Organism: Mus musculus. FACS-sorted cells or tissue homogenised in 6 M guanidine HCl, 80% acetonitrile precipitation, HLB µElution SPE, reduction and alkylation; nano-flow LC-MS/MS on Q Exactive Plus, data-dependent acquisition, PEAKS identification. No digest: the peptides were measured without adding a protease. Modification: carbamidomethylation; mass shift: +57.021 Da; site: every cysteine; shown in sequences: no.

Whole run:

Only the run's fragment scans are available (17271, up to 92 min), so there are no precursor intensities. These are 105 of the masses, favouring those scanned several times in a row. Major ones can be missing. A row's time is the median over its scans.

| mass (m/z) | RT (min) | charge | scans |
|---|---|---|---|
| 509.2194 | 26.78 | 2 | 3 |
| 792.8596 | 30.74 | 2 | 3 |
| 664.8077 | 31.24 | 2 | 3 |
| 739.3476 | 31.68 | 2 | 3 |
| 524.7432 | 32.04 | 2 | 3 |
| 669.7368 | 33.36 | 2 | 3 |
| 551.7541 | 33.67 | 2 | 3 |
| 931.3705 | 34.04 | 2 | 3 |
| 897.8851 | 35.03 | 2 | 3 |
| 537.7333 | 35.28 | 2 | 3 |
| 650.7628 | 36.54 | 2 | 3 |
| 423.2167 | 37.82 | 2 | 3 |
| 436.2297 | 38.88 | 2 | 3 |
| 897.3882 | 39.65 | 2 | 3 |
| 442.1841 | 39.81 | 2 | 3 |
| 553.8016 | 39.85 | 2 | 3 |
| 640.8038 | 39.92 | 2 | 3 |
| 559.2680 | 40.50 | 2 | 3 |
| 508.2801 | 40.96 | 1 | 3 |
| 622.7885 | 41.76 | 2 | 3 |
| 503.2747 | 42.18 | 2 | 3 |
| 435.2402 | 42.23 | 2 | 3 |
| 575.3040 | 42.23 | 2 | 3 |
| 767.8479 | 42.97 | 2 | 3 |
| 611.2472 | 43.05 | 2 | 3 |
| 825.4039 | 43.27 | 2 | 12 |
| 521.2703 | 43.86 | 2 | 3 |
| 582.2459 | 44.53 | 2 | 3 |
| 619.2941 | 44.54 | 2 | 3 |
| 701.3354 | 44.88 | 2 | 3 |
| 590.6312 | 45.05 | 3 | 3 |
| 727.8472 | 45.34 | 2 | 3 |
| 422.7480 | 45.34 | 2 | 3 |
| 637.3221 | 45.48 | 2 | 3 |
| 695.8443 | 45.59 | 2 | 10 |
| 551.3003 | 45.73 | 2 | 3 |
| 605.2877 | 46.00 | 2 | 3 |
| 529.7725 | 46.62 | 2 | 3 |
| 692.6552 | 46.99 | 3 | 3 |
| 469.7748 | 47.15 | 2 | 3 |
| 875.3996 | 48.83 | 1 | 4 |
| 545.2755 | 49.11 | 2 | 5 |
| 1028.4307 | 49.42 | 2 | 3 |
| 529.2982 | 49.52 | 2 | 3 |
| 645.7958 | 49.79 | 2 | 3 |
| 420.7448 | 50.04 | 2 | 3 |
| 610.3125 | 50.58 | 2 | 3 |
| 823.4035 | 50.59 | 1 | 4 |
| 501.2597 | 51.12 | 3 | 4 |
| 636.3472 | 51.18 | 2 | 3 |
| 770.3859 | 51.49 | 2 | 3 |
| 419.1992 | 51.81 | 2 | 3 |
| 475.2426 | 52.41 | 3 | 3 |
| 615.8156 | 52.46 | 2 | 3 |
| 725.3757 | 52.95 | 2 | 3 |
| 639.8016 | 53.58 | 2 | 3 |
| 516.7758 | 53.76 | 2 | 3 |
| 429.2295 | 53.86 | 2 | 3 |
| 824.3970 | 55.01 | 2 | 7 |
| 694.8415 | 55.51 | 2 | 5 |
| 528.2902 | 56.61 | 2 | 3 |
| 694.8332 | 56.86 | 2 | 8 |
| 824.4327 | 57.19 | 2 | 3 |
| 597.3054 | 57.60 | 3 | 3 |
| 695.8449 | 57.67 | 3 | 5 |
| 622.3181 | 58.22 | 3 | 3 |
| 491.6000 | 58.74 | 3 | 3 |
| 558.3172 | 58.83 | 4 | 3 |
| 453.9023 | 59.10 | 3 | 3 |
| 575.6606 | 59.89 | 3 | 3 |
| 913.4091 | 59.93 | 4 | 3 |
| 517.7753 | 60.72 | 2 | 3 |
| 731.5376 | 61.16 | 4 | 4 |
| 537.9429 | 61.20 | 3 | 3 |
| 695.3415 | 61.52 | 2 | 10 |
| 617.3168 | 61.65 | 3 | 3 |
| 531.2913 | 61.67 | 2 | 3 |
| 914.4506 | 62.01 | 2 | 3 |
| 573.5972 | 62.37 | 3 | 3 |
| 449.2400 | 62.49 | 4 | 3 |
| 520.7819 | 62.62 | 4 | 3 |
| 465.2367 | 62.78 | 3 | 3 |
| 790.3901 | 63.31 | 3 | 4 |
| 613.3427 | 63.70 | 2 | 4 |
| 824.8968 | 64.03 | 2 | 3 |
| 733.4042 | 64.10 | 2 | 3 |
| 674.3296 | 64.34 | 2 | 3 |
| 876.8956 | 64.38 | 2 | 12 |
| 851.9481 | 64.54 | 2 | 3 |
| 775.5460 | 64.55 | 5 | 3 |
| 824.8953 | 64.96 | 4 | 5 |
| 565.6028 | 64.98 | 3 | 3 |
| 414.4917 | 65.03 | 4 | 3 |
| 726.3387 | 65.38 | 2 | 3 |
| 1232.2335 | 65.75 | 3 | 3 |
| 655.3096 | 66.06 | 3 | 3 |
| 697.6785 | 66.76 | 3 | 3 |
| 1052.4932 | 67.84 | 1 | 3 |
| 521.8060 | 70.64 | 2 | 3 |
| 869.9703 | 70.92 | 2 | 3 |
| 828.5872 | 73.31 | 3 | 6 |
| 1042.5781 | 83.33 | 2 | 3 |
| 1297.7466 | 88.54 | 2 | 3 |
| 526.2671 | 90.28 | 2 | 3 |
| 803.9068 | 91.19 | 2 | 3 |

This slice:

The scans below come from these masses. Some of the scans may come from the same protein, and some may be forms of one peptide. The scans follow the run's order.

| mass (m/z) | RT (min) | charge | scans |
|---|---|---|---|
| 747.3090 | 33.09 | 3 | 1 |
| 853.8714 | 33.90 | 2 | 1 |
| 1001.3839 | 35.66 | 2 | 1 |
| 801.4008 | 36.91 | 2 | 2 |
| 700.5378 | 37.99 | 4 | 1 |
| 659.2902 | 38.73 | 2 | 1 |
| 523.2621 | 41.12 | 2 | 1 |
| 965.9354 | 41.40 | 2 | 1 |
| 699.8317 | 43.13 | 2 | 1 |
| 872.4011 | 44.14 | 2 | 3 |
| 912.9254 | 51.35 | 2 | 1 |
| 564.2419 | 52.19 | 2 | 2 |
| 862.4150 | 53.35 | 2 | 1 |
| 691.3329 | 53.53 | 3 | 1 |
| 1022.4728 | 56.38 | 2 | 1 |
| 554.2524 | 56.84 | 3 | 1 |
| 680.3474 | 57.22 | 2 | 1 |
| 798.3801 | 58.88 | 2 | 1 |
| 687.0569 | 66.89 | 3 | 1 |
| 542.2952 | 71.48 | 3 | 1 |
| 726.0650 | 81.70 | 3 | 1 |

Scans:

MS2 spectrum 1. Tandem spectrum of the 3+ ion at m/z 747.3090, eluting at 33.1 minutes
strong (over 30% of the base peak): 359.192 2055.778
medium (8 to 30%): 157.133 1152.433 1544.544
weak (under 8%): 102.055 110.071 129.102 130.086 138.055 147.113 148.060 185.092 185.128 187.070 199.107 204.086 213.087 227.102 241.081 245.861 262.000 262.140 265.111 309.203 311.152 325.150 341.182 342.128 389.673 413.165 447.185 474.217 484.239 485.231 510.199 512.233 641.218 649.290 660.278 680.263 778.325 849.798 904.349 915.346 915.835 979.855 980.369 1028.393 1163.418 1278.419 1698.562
Peak annotations:
147.11,y1
262.14,y2
359.19,y3
474.22,y4
660.28,y6
904.35,y8
510.20,y9^2
1163.42,y11
1544.54,y14
915.35,y17^2
979.86,y18^2
2055.78,y19
1028.39,y19^2
185.13,b2
129.10,y1-H2O
130.09,y1-NH3
341.18,y3-H2O
157.13,a2
185.09,internal DP-CO
187.07,internal DA
199.11,internal PE-CO
213.09,internal DP
227.10,internal PE
342.13,internal PED
413.17,internal PEDA
512.23,internal PEDAV
649.29,internal PEDAVH
102.06,imm E
110.07,imm H
Possible peptides:
1. AIPEDAVHEDSGDEDGEDPDK	0.99

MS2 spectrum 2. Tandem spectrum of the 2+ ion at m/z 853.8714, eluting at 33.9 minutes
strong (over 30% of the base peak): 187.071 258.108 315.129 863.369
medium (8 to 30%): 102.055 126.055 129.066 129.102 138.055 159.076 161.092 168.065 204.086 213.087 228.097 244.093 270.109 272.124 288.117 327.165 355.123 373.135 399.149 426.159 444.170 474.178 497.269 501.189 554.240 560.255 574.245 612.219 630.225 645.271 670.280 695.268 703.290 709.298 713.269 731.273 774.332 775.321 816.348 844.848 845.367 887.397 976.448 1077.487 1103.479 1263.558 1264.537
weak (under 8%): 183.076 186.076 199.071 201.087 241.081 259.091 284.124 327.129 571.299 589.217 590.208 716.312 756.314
Peak annotations:
161.09,y2
863.37,y9
976.45,y10
1077.49,y11
1263.56,y13
187.07,b2
258.11,b3
315.13,b4
444.17,b5
501.19,b6
630.23,b7
731.27,b8
709.30,b15^2
272.12,y3-H2O
716.31,y15-H2O^2
426.16,b5-H2O
612.22,b7-H2O
713.27,b8-H2O
159.08,a2
844.85,parent-H2O^2
845.37,parent-NH3^2
129.07,internal AG
183.08,internal EA-H2O
201.09,internal EA
241.08,internal EE-H2O
244.09,internal GEG
259.09,internal EE
288.12,internal GET
373.14,internal GEGE
102.06,imm E
Possible peptides:
1. DAAGEGETLGKDGSEEAA	0.99

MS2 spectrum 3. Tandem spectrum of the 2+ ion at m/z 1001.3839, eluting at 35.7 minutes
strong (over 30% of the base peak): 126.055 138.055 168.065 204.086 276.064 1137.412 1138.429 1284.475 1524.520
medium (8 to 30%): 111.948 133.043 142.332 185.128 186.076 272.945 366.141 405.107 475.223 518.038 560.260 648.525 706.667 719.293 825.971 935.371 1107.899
Peak annotations:
475.22,y5
719.29,y7
935.37,y9
1137.41,y11
1284.48,y12
185.13,b2
405.11,internal CDE
133.04,imm C(cam)
Possible peptides:
1. IACDEEFSDSEDEGEGGR	0.90

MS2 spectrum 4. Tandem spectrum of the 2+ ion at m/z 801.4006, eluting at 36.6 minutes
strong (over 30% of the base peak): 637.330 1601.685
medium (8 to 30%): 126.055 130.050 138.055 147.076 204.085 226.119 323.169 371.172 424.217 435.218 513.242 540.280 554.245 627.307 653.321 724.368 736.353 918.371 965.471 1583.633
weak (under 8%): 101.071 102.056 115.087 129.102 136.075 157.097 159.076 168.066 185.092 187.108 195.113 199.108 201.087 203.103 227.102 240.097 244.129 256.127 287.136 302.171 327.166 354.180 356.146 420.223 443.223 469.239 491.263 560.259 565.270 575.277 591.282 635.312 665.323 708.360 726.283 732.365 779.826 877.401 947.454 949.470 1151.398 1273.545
Peak annotations:
147.08,y1
443.22,y4
540.28,y5
637.33,y6
708.36,y7
949.47,y10
159.08,b2
327.17,b4
424.22,b5
653.32,b7
965.47,b11
130.05,y1-NH3
201.09,y2-NH3
635.31,b7-H2O
732.37,b8-H2O
877.40,b10-NH3
947.45,b11-H2O
256.13,internal TPG
323.17,internal PPQ
420.22,internal PPPQ
491.26,internal PPPQA
101.07,imm Q
Possible peptides:
1. SAAPPQTPGSAPPPQAQ	0.99

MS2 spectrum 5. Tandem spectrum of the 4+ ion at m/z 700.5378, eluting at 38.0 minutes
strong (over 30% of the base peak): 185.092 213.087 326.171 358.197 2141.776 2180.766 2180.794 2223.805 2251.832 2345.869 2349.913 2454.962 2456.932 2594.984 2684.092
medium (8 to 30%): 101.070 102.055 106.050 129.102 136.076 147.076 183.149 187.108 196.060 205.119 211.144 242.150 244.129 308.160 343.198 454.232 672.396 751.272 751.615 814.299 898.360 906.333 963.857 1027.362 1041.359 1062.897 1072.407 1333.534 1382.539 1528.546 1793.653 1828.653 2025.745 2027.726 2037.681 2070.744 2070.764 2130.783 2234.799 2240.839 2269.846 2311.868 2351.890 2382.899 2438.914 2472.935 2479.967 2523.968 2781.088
Peak annotations:
147.08,y2
244.13,b2
2240.84,y19-NH3
101.07,imm Q
102.06,imm E
Possible peptides:
1. KDGQICSDRGRCVCGQCQCTEPGA	0.25

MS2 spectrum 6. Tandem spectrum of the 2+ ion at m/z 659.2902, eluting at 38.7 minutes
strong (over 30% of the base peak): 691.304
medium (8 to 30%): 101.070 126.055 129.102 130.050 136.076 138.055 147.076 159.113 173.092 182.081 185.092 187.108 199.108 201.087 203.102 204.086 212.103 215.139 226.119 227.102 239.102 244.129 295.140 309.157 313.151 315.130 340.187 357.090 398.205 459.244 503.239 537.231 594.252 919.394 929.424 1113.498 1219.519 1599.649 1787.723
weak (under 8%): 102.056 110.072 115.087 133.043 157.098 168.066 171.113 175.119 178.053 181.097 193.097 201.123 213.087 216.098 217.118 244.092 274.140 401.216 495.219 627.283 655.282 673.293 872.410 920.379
Peak annotations:
182.08,y1
239.10,y2
537.23,y6
594.25,y7
691.30,y8
201.09,b2
315.13,b3
673.29,y8-H2O
495.22,b5-H2O
173.09,a2
212.10,internal GPG
295.14,internal NPT-H2O
309.16,internal PGPG
313.15,internal NPT
102.06,imm E
136.08,imm Y
Possible peptides:
1. AENPTNPGPGGSGY	0.99

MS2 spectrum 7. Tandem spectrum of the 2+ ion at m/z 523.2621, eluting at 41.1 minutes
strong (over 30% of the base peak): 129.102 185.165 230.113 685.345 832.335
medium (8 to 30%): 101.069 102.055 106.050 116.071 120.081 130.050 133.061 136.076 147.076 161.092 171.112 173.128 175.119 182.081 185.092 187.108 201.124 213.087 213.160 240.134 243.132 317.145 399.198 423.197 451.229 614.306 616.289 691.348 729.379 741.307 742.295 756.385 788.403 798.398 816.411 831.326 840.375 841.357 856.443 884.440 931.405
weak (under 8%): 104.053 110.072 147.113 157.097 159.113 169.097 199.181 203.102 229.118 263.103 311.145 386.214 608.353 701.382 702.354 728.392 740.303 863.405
Peak annotations:
133.06,y1
230.11,y2
317.15,y3
616.29,b6
729.38,b7
816.41,b8
213.09,y2-NH3
798.40,b8-H2O
701.38,a7
102.06,imm E
Possible peptides:
1. KVDSEGISPN	0.90

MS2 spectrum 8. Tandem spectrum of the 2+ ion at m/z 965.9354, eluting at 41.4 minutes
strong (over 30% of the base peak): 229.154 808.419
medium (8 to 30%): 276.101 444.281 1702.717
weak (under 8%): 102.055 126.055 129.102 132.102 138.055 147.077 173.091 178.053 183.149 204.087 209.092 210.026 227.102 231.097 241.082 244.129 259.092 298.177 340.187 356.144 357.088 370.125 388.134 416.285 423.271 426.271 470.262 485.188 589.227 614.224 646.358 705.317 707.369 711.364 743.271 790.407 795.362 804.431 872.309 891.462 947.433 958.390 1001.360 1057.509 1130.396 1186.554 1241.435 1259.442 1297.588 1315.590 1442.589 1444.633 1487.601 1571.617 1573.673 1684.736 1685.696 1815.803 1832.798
Peak annotations:
132.10,y1
229.15,y2
1487.60,y12
444.28,b4
1057.51,b9
1186.55,b10
1315.59,b11
1444.63,b12
1573.67,b13
1702.72,b14
340.19,y3-H2O
426.27,b4-H2O
1297.59,b11-H2O
1685.70,b14-NH3
416.29,a4
209.09,internal PE-H2O
227.10,internal PE
231.10,internal EE-CO
241.08,internal EE-H2O
259.09,internal EE
356.14,internal PEE
370.13,internal EEE-H2O
388.13,internal EEE
485.19,internal PEEE
743.27,internal PEEEEE
102.06,imm E
Possible peptides:
1. KTTIPEEEEEEEEEPI	0.99

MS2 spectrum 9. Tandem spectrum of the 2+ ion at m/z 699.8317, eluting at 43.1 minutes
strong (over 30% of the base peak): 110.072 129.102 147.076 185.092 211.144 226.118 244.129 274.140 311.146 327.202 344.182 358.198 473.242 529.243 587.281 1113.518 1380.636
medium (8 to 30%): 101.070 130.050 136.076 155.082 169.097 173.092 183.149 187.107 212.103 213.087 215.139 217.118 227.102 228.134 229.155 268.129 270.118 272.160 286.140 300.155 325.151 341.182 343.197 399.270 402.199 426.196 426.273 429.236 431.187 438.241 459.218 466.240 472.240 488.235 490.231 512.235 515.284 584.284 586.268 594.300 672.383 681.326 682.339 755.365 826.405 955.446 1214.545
Peak annotations:
270.12,y2
755.37,y6
826.41,y7
955.45,y8
1113.52,y10
185.09,b2
286.14,b3
268.13,b3-H2O
325.15,b4-H2O
426.20,b5-H2O
110.07,imm H
Possible peptides:
1. [Acetyl]-AATGTEAKDLENH	0.99

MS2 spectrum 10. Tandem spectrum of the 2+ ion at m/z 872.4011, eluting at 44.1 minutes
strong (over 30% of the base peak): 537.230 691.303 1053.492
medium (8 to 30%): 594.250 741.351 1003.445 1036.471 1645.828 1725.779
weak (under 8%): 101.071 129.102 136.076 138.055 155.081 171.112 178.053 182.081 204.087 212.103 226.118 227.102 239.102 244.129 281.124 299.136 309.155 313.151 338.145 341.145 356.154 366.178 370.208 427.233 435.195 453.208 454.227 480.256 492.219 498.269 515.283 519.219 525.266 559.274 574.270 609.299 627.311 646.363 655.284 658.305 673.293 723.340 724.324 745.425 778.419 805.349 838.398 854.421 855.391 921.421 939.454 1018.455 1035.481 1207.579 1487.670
Compared with scan 6, the neutral mass is about 426.22 Da heavier. Recurring here: scan 6's y1, y2, y6, y7 and y8. Shifted by that mass: scan 6's b2 to 627.31 (b7 here), b3 to 741.35 (b8 here).
Peak annotations:
182.08,y1
239.10,y2
537.23,y6
594.25,y7
691.30,y8
805.35,y9
1003.45,y11
723.34,y15^2
155.08,b2
212.10,b3
299.14,b4
427.23,b5
498.27,b6
627.31,b7
741.35,b8
838.40,b9
939.45,b10
1053.49,b11
1207.58,b13
519.22,y6-H2O
673.29,y8-H2O
281.12,b4-H2O
480.26,b6-H2O
609.30,b7-H2O
724.32,b8-NH3
1035.48,b11-H2O
1036.47,b11-NH3
1487.67,b17-H2O
309.16,internal PGPG
313.15,internal NPT
341.15,internal ENP
356.15,internal PGGSG
366.18,internal NPGP
370.21,internal PGSK
453.21,internal PGPGGS
136.08,imm Y
Possible peptides:
1. GPGSKAENPTNPGPGGSGY	0.99

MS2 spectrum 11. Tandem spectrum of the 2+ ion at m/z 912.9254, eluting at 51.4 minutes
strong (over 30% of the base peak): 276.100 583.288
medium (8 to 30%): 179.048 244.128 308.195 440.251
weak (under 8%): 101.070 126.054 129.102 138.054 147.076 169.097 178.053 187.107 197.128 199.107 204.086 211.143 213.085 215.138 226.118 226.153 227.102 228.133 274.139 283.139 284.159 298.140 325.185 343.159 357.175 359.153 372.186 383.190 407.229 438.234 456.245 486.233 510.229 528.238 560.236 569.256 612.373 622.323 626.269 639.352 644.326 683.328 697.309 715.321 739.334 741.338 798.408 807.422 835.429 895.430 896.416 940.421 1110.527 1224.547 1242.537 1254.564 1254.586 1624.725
Peak annotations:
179.05,y1
276.10,y2
486.23,y4
583.29,y5
1110.53,y11
715.32,b8
940.42,b10
1242.54,b14
569.26,b6-H2O
626.27,b7-H2O
697.31,b8-H2O
1224.55,b14-H2O
169.10,internal AP
211.14,internal PL
226.12,internal PQ
283.14,internal PQG
308.20,internal PPL
343.16,internal SSAP
359.15,internal TEAG
528.24,internal PQGSSA
101.07,imm Q
Possible peptides:
1. EGVTEAGAPQGSSAPPLPC	0.90

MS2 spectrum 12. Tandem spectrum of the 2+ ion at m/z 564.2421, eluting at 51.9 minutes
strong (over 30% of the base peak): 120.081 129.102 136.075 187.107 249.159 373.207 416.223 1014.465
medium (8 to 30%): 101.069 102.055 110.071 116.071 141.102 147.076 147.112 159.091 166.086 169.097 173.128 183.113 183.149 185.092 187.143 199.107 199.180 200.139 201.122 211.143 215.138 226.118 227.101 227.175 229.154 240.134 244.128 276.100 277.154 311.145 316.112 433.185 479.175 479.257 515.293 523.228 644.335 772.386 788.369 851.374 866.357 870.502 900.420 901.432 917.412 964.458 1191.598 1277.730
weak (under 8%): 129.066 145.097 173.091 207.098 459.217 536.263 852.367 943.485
Peak annotations: no ion series assigned
Possible peptides: unassigned

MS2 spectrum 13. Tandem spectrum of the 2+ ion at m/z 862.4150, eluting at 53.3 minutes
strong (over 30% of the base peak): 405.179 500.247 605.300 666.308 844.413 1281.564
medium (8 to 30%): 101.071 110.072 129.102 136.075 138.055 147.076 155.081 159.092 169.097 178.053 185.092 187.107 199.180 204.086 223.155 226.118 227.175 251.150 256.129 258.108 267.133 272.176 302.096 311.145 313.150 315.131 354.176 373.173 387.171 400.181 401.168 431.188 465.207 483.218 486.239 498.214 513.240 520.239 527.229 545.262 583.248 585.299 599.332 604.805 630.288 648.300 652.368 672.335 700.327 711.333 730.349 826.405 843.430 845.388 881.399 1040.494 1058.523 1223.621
Peak annotations:
267.13,y2
498.21,y5
666.31,y7
881.40,y9
545.26,b5
730.35,b7
843.43,b8
1058.52,b10
648.30,y7-H2O
400.18,b4-NH3
826.41,b8-NH3
1040.49,b10-H2O
604.81,b12-H2O^2
605.30,b12-NH3^2
256.13,internal PAS
313.15,internal SQP
101.07,imm Q
Possible peptides:
1. SNSKQNAISQPASGSTF	0.90

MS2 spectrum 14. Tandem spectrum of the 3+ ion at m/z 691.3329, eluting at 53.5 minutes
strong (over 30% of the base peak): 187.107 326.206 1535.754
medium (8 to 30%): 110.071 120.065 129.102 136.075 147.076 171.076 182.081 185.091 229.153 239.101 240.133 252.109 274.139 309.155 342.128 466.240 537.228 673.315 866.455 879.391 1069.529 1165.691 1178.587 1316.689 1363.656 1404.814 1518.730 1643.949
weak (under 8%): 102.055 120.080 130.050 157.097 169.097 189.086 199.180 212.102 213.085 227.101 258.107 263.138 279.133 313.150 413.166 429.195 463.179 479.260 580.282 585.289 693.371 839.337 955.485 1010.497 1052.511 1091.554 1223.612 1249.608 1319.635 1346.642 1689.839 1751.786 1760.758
Relative to scan 10, the neutral mass is about 328.19 Da heavier. The peaks in common include scan 10's y1, y2 and y6. Shifted by that mass: that scan's b7 to 955.49 (b10 here), b8 to 1069.53 (b11 here), b13 to 1535.75 (b16 here).
Peak annotations:
182.08,y1
239.10,y2
537.23,y6
955.49,b10
1069.53,b11
1535.75,b16
1689.84,b18
466.24,b5-NH3
1052.51,b11-NH3
1249.61,b13-H2O
1363.66,b14-H2O
1518.73,b16-NH3
212.10,internal GPG
309.16,internal PGPG
313.15,internal NPT
102.06,imm E
136.08,imm Y
Possible peptides:
1. ATRGPGSKAENPTNPGPGGSGY	0.90

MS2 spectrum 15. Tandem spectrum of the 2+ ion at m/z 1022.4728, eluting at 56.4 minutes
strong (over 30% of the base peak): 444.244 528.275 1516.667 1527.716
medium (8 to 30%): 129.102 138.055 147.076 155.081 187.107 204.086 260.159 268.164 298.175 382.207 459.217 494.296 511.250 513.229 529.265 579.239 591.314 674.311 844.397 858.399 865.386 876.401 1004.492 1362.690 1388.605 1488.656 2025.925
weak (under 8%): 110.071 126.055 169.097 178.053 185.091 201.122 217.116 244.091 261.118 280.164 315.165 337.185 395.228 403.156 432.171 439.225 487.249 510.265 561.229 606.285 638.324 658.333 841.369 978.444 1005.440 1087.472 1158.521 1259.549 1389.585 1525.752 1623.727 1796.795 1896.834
Peak annotations:
147.08,y2
261.12,y3
528.28,y6
658.33,b5
844.40,b7
1087.47,b10
1158.52,b11
1259.55,b12
1388.61,b13
1516.67,b14
244.09,y3-NH3
511.25,y6-NH3
268.16,internal PGL
382.21,internal PGLN
439.23,internal PGLNG
Possible peptides:
1. RLQMEGEGGEATEQPGLNGA	0.90

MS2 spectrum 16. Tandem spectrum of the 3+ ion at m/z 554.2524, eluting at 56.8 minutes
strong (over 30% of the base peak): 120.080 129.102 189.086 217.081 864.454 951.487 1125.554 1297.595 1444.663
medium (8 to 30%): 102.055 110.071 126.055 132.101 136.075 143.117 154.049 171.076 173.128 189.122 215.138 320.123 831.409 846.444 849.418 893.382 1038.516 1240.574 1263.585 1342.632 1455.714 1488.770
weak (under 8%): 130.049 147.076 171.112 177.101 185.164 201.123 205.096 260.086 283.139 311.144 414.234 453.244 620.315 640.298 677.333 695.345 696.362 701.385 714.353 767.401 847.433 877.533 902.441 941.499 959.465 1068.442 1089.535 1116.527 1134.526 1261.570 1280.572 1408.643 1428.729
Peak annotations:
696.36,y5
767.40,y6
864.45,y7
951.49,y8
1038.52,y9
1125.55,y10
1240.57,y11
1297.60,y12
1444.66,y13
217.08,b2
846.44,y7-H2O
847.43,y7-NH3
1280.57,y12-NH3
640.30,y12-H2O^2
189.09,a2
177.10,internal FG-CO
205.10,internal FG
260.09,internal GDS
320.12,internal FGD
102.06,imm E
120.08,imm F
136.08,imm Y
Possible peptides:
1. SEFGDSSSPATRKEY	0.99
Probable second peptide in the scan: AGPGGLGGAGPGAGL [z=2] - y1 132.10, y2 189.12, b4 283.14, y5 414.23, b6 453.24, b10 695.35, b12 849.42

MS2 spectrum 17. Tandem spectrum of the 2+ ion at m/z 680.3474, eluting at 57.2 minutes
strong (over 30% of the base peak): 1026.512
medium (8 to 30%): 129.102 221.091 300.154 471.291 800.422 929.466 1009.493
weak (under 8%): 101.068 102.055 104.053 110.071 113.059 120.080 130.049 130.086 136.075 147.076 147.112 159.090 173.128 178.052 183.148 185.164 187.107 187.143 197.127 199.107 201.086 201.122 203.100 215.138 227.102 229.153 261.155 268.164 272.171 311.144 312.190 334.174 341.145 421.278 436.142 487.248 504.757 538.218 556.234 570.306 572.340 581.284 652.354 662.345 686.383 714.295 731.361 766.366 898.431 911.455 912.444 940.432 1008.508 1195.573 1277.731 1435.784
Peak annotations:
147.11,y1
261.16,y3
471.29,y5
572.34,y6
686.38,y7
800.42,y8
929.47,y9
1026.51,y10
570.31,y11^2
221.09,b2
334.17,b3
129.10,y1-H2O
130.09,y1-NH3
187.11,y2-NH3
911.46,y9-H2O
912.44,y9-NH3
1008.51,y10-H2O
1009.49,y10-NH3
504.76,y10-H2O^2
1195.57,b12-H2O
199.11,internal TP
227.10,internal PE
268.16,internal GIP
312.19,internal TPL
341.15,internal PEN
556.23,internal PENNT
102.06,imm E
136.08,imm Y
Possible peptides:
1. YGIPENNTPLGGK	0.99

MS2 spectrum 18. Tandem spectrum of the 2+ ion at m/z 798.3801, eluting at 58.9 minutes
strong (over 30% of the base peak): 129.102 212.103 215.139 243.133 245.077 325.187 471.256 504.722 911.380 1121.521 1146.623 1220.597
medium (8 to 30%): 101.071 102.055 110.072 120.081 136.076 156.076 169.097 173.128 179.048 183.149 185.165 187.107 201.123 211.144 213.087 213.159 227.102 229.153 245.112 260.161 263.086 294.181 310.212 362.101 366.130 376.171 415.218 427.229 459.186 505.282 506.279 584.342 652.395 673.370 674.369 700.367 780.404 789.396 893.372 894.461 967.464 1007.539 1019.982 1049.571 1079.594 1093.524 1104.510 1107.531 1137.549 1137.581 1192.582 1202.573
Peak annotations:
263.09,y2
376.17,y3
911.38,b9
504.72,b10^2
1121.52,b11
1220.60,b12
245.08,y2-H2O
893.37,b9-H2O
1202.57,b12-H2O
1093.52,a11
310.21,internal PIV
102.06,imm E
110.07,imm H
Possible peptides:
1. SSHPASTNEPIVLED	0.90

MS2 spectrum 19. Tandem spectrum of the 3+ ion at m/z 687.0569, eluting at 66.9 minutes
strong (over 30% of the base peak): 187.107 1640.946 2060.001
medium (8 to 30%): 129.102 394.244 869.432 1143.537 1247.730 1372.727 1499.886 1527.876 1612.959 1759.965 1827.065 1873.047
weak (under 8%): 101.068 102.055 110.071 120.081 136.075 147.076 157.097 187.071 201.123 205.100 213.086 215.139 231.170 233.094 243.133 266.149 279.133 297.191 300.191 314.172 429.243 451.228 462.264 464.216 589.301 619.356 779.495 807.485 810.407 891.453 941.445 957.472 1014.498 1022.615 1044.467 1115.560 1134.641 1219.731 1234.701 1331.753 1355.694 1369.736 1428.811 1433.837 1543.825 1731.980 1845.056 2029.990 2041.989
Peak annotations:
187.11,y2
300.19,y3
1827.07,y18
233.09,b2
1369.74,b13
1759.97,b17
1873.05,b18
205.10,a2
1845.06,a18
266.15,internal PPA
297.19,internal PAK
394.24,internal PPAK
619.36,internal PPAKPQ
Possible peptides:
1. TMPPAKPQPPARPPPPVLPA	0.90

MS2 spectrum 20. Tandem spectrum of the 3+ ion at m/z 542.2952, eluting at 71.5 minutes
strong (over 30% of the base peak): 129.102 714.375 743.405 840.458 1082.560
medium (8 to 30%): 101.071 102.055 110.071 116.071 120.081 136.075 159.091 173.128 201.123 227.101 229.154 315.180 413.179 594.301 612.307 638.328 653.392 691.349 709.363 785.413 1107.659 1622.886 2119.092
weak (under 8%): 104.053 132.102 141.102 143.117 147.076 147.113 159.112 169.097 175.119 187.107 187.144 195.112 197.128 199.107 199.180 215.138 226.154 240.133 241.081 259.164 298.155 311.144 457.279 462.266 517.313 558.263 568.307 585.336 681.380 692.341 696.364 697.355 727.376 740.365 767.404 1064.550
Peak annotations:
132.10,y1
517.31,y4
259.16,y4^2
743.41,y6
840.46,y7
457.28,b4
585.34,b5
714.38,b6
785.41,b7
740.37,y13-NH3^2
199.11,b2-NH3
568.31,b5-NH3
696.36,b6-H2O
697.36,b6-NH3
767.40,b7-H2O
413.18,internal PEW
638.33,internal PPEWK
709.36,internal PPEWKA
101.07,imm Q
102.06,imm E
159.09,imm W
Possible peptides:
1. KSQLQEAPPEWKAL	0.99

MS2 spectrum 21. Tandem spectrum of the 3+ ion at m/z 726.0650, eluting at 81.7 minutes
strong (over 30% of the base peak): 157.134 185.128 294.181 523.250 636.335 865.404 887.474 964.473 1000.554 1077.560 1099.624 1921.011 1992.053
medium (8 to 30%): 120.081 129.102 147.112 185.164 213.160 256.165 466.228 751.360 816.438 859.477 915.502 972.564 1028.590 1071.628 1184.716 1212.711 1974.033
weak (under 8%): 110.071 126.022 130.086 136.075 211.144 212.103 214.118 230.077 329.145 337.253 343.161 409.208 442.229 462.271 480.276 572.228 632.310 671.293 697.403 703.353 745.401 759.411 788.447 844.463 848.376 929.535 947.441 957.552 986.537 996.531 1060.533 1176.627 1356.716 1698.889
Peak annotations:
147.11,y1
294.18,y2
409.21,y3
466.23,y4
523.25,y5
636.34,y6
751.36,y7
865.40,y8
964.47,y9
1077.56,y10
1176.63,y11
1921.01,y18
1992.05,y19
996.53,y19^2
185.13,b2
256.17,b3
759.41,b7
816.44,b8
887.47,b9
1000.55,b10
1099.62,b11
1212.71,b12
129.10,y1-H2O
130.09,y1-NH3
848.38,y8-NH3
947.44,y9-NH3
1060.53,y10-NH3
1974.03,y19-H2O
157.13,a2
859.48,a9
972.56,a10
1071.63,a11
1184.72,a12
185.16,internal LV-CO
213.16,internal LV
214.12,internal VN
230.08,internal ND
329.15,internal VND
343.16,internal NDL
442.23,internal IVND
120.08,imm F
Possible peptides:
1. ALAFAERGALVIVNDLGGDFK	0.99

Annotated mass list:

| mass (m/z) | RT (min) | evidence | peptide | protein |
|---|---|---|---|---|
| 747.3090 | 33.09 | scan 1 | AIPEDAVHEDSGDEDGEDPDK | Hdac2 |
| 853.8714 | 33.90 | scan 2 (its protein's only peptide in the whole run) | DAAGEGETLGKDGSEEAA | Clic6 (rests on one peptide) |
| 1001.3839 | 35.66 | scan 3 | IACDEEFSDSEDEGEGGR | Hdac2 |
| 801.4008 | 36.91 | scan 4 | SAAPPQTPGSAPPPQAQ | Pdcd6ip |
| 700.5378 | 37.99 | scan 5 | KDGQICSDRGRCVCGQCQCTEPGA (only a guess) | - |
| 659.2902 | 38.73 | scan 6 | AENPTNPGPGGSGY | Fga |
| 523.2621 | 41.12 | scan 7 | KVDSEGISPN | Hsd17b4 |
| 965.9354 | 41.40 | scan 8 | KTTIPEEEEEEEEEPI | Lmnb1 |
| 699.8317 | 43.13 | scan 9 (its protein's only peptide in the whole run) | [Acetyl]-AATGTEAKDLENH | Upp1 (rests on one peptide) |
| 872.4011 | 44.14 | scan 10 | GPGSKAENPTNPGPGGSGY | Fga |
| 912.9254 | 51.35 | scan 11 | EGVTEAGAPQGSSAPPLPC | Arfip1 |
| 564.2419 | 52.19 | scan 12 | no label | - |
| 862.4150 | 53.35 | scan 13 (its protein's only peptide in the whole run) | SNSKQNAISQPASGSTF | Ubap2l (rests on one peptide) |
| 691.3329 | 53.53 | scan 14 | ATRGPGSKAENPTNPGPGGSGY | Fga |
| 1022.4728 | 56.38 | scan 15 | RLQMEGEGGEATEQPGLNGA | Efhd2 |
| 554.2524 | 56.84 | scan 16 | SEFGDSSSPATRKEY | Fga |
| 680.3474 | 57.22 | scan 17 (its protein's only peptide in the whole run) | YGIPENNTPLGGK | Pxn (rests on one peptide) |
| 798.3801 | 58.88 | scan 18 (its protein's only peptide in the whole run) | SSHPASTNEPIVLED | Mta2 (rests on one peptide) |
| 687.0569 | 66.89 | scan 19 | TMPPAKPQPPARPPPPVLPA | Pdcd6ip |
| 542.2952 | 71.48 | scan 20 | KSQLQEAPPEWKAL | Fga |
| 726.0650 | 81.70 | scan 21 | ALAFAERGALVIVNDLGGDFK | Hsd17b4 |

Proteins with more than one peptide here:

- Scans 1 and 3: 2 peptides of Histone deacetylase 2 (Hdac2, P70288). These scans cover residues 384-404 and 415-432 of its 488 residues.
- Scans 4 and 19: 2 peptides of Programmed cell death 6-interacting protein (Pdcd6ip, Q9WU78). These scans cover residues 746-765 and 784-800 of its 869 residues.
- Scans 6, 10, 14, 16 and 20: 5 peptides of Fibrinogen alpha chain (Fga, E9PV24). These scans cover residues 239-252, 288-309 and 361-375 of its 789 residues.
- Scans 7 and 21: 2 peptides of Peroxisomal multifunctional enzyme type 2 (Hsd17b4, P51660). These scans cover residues 26-46 and 301-310 of its 735 residues.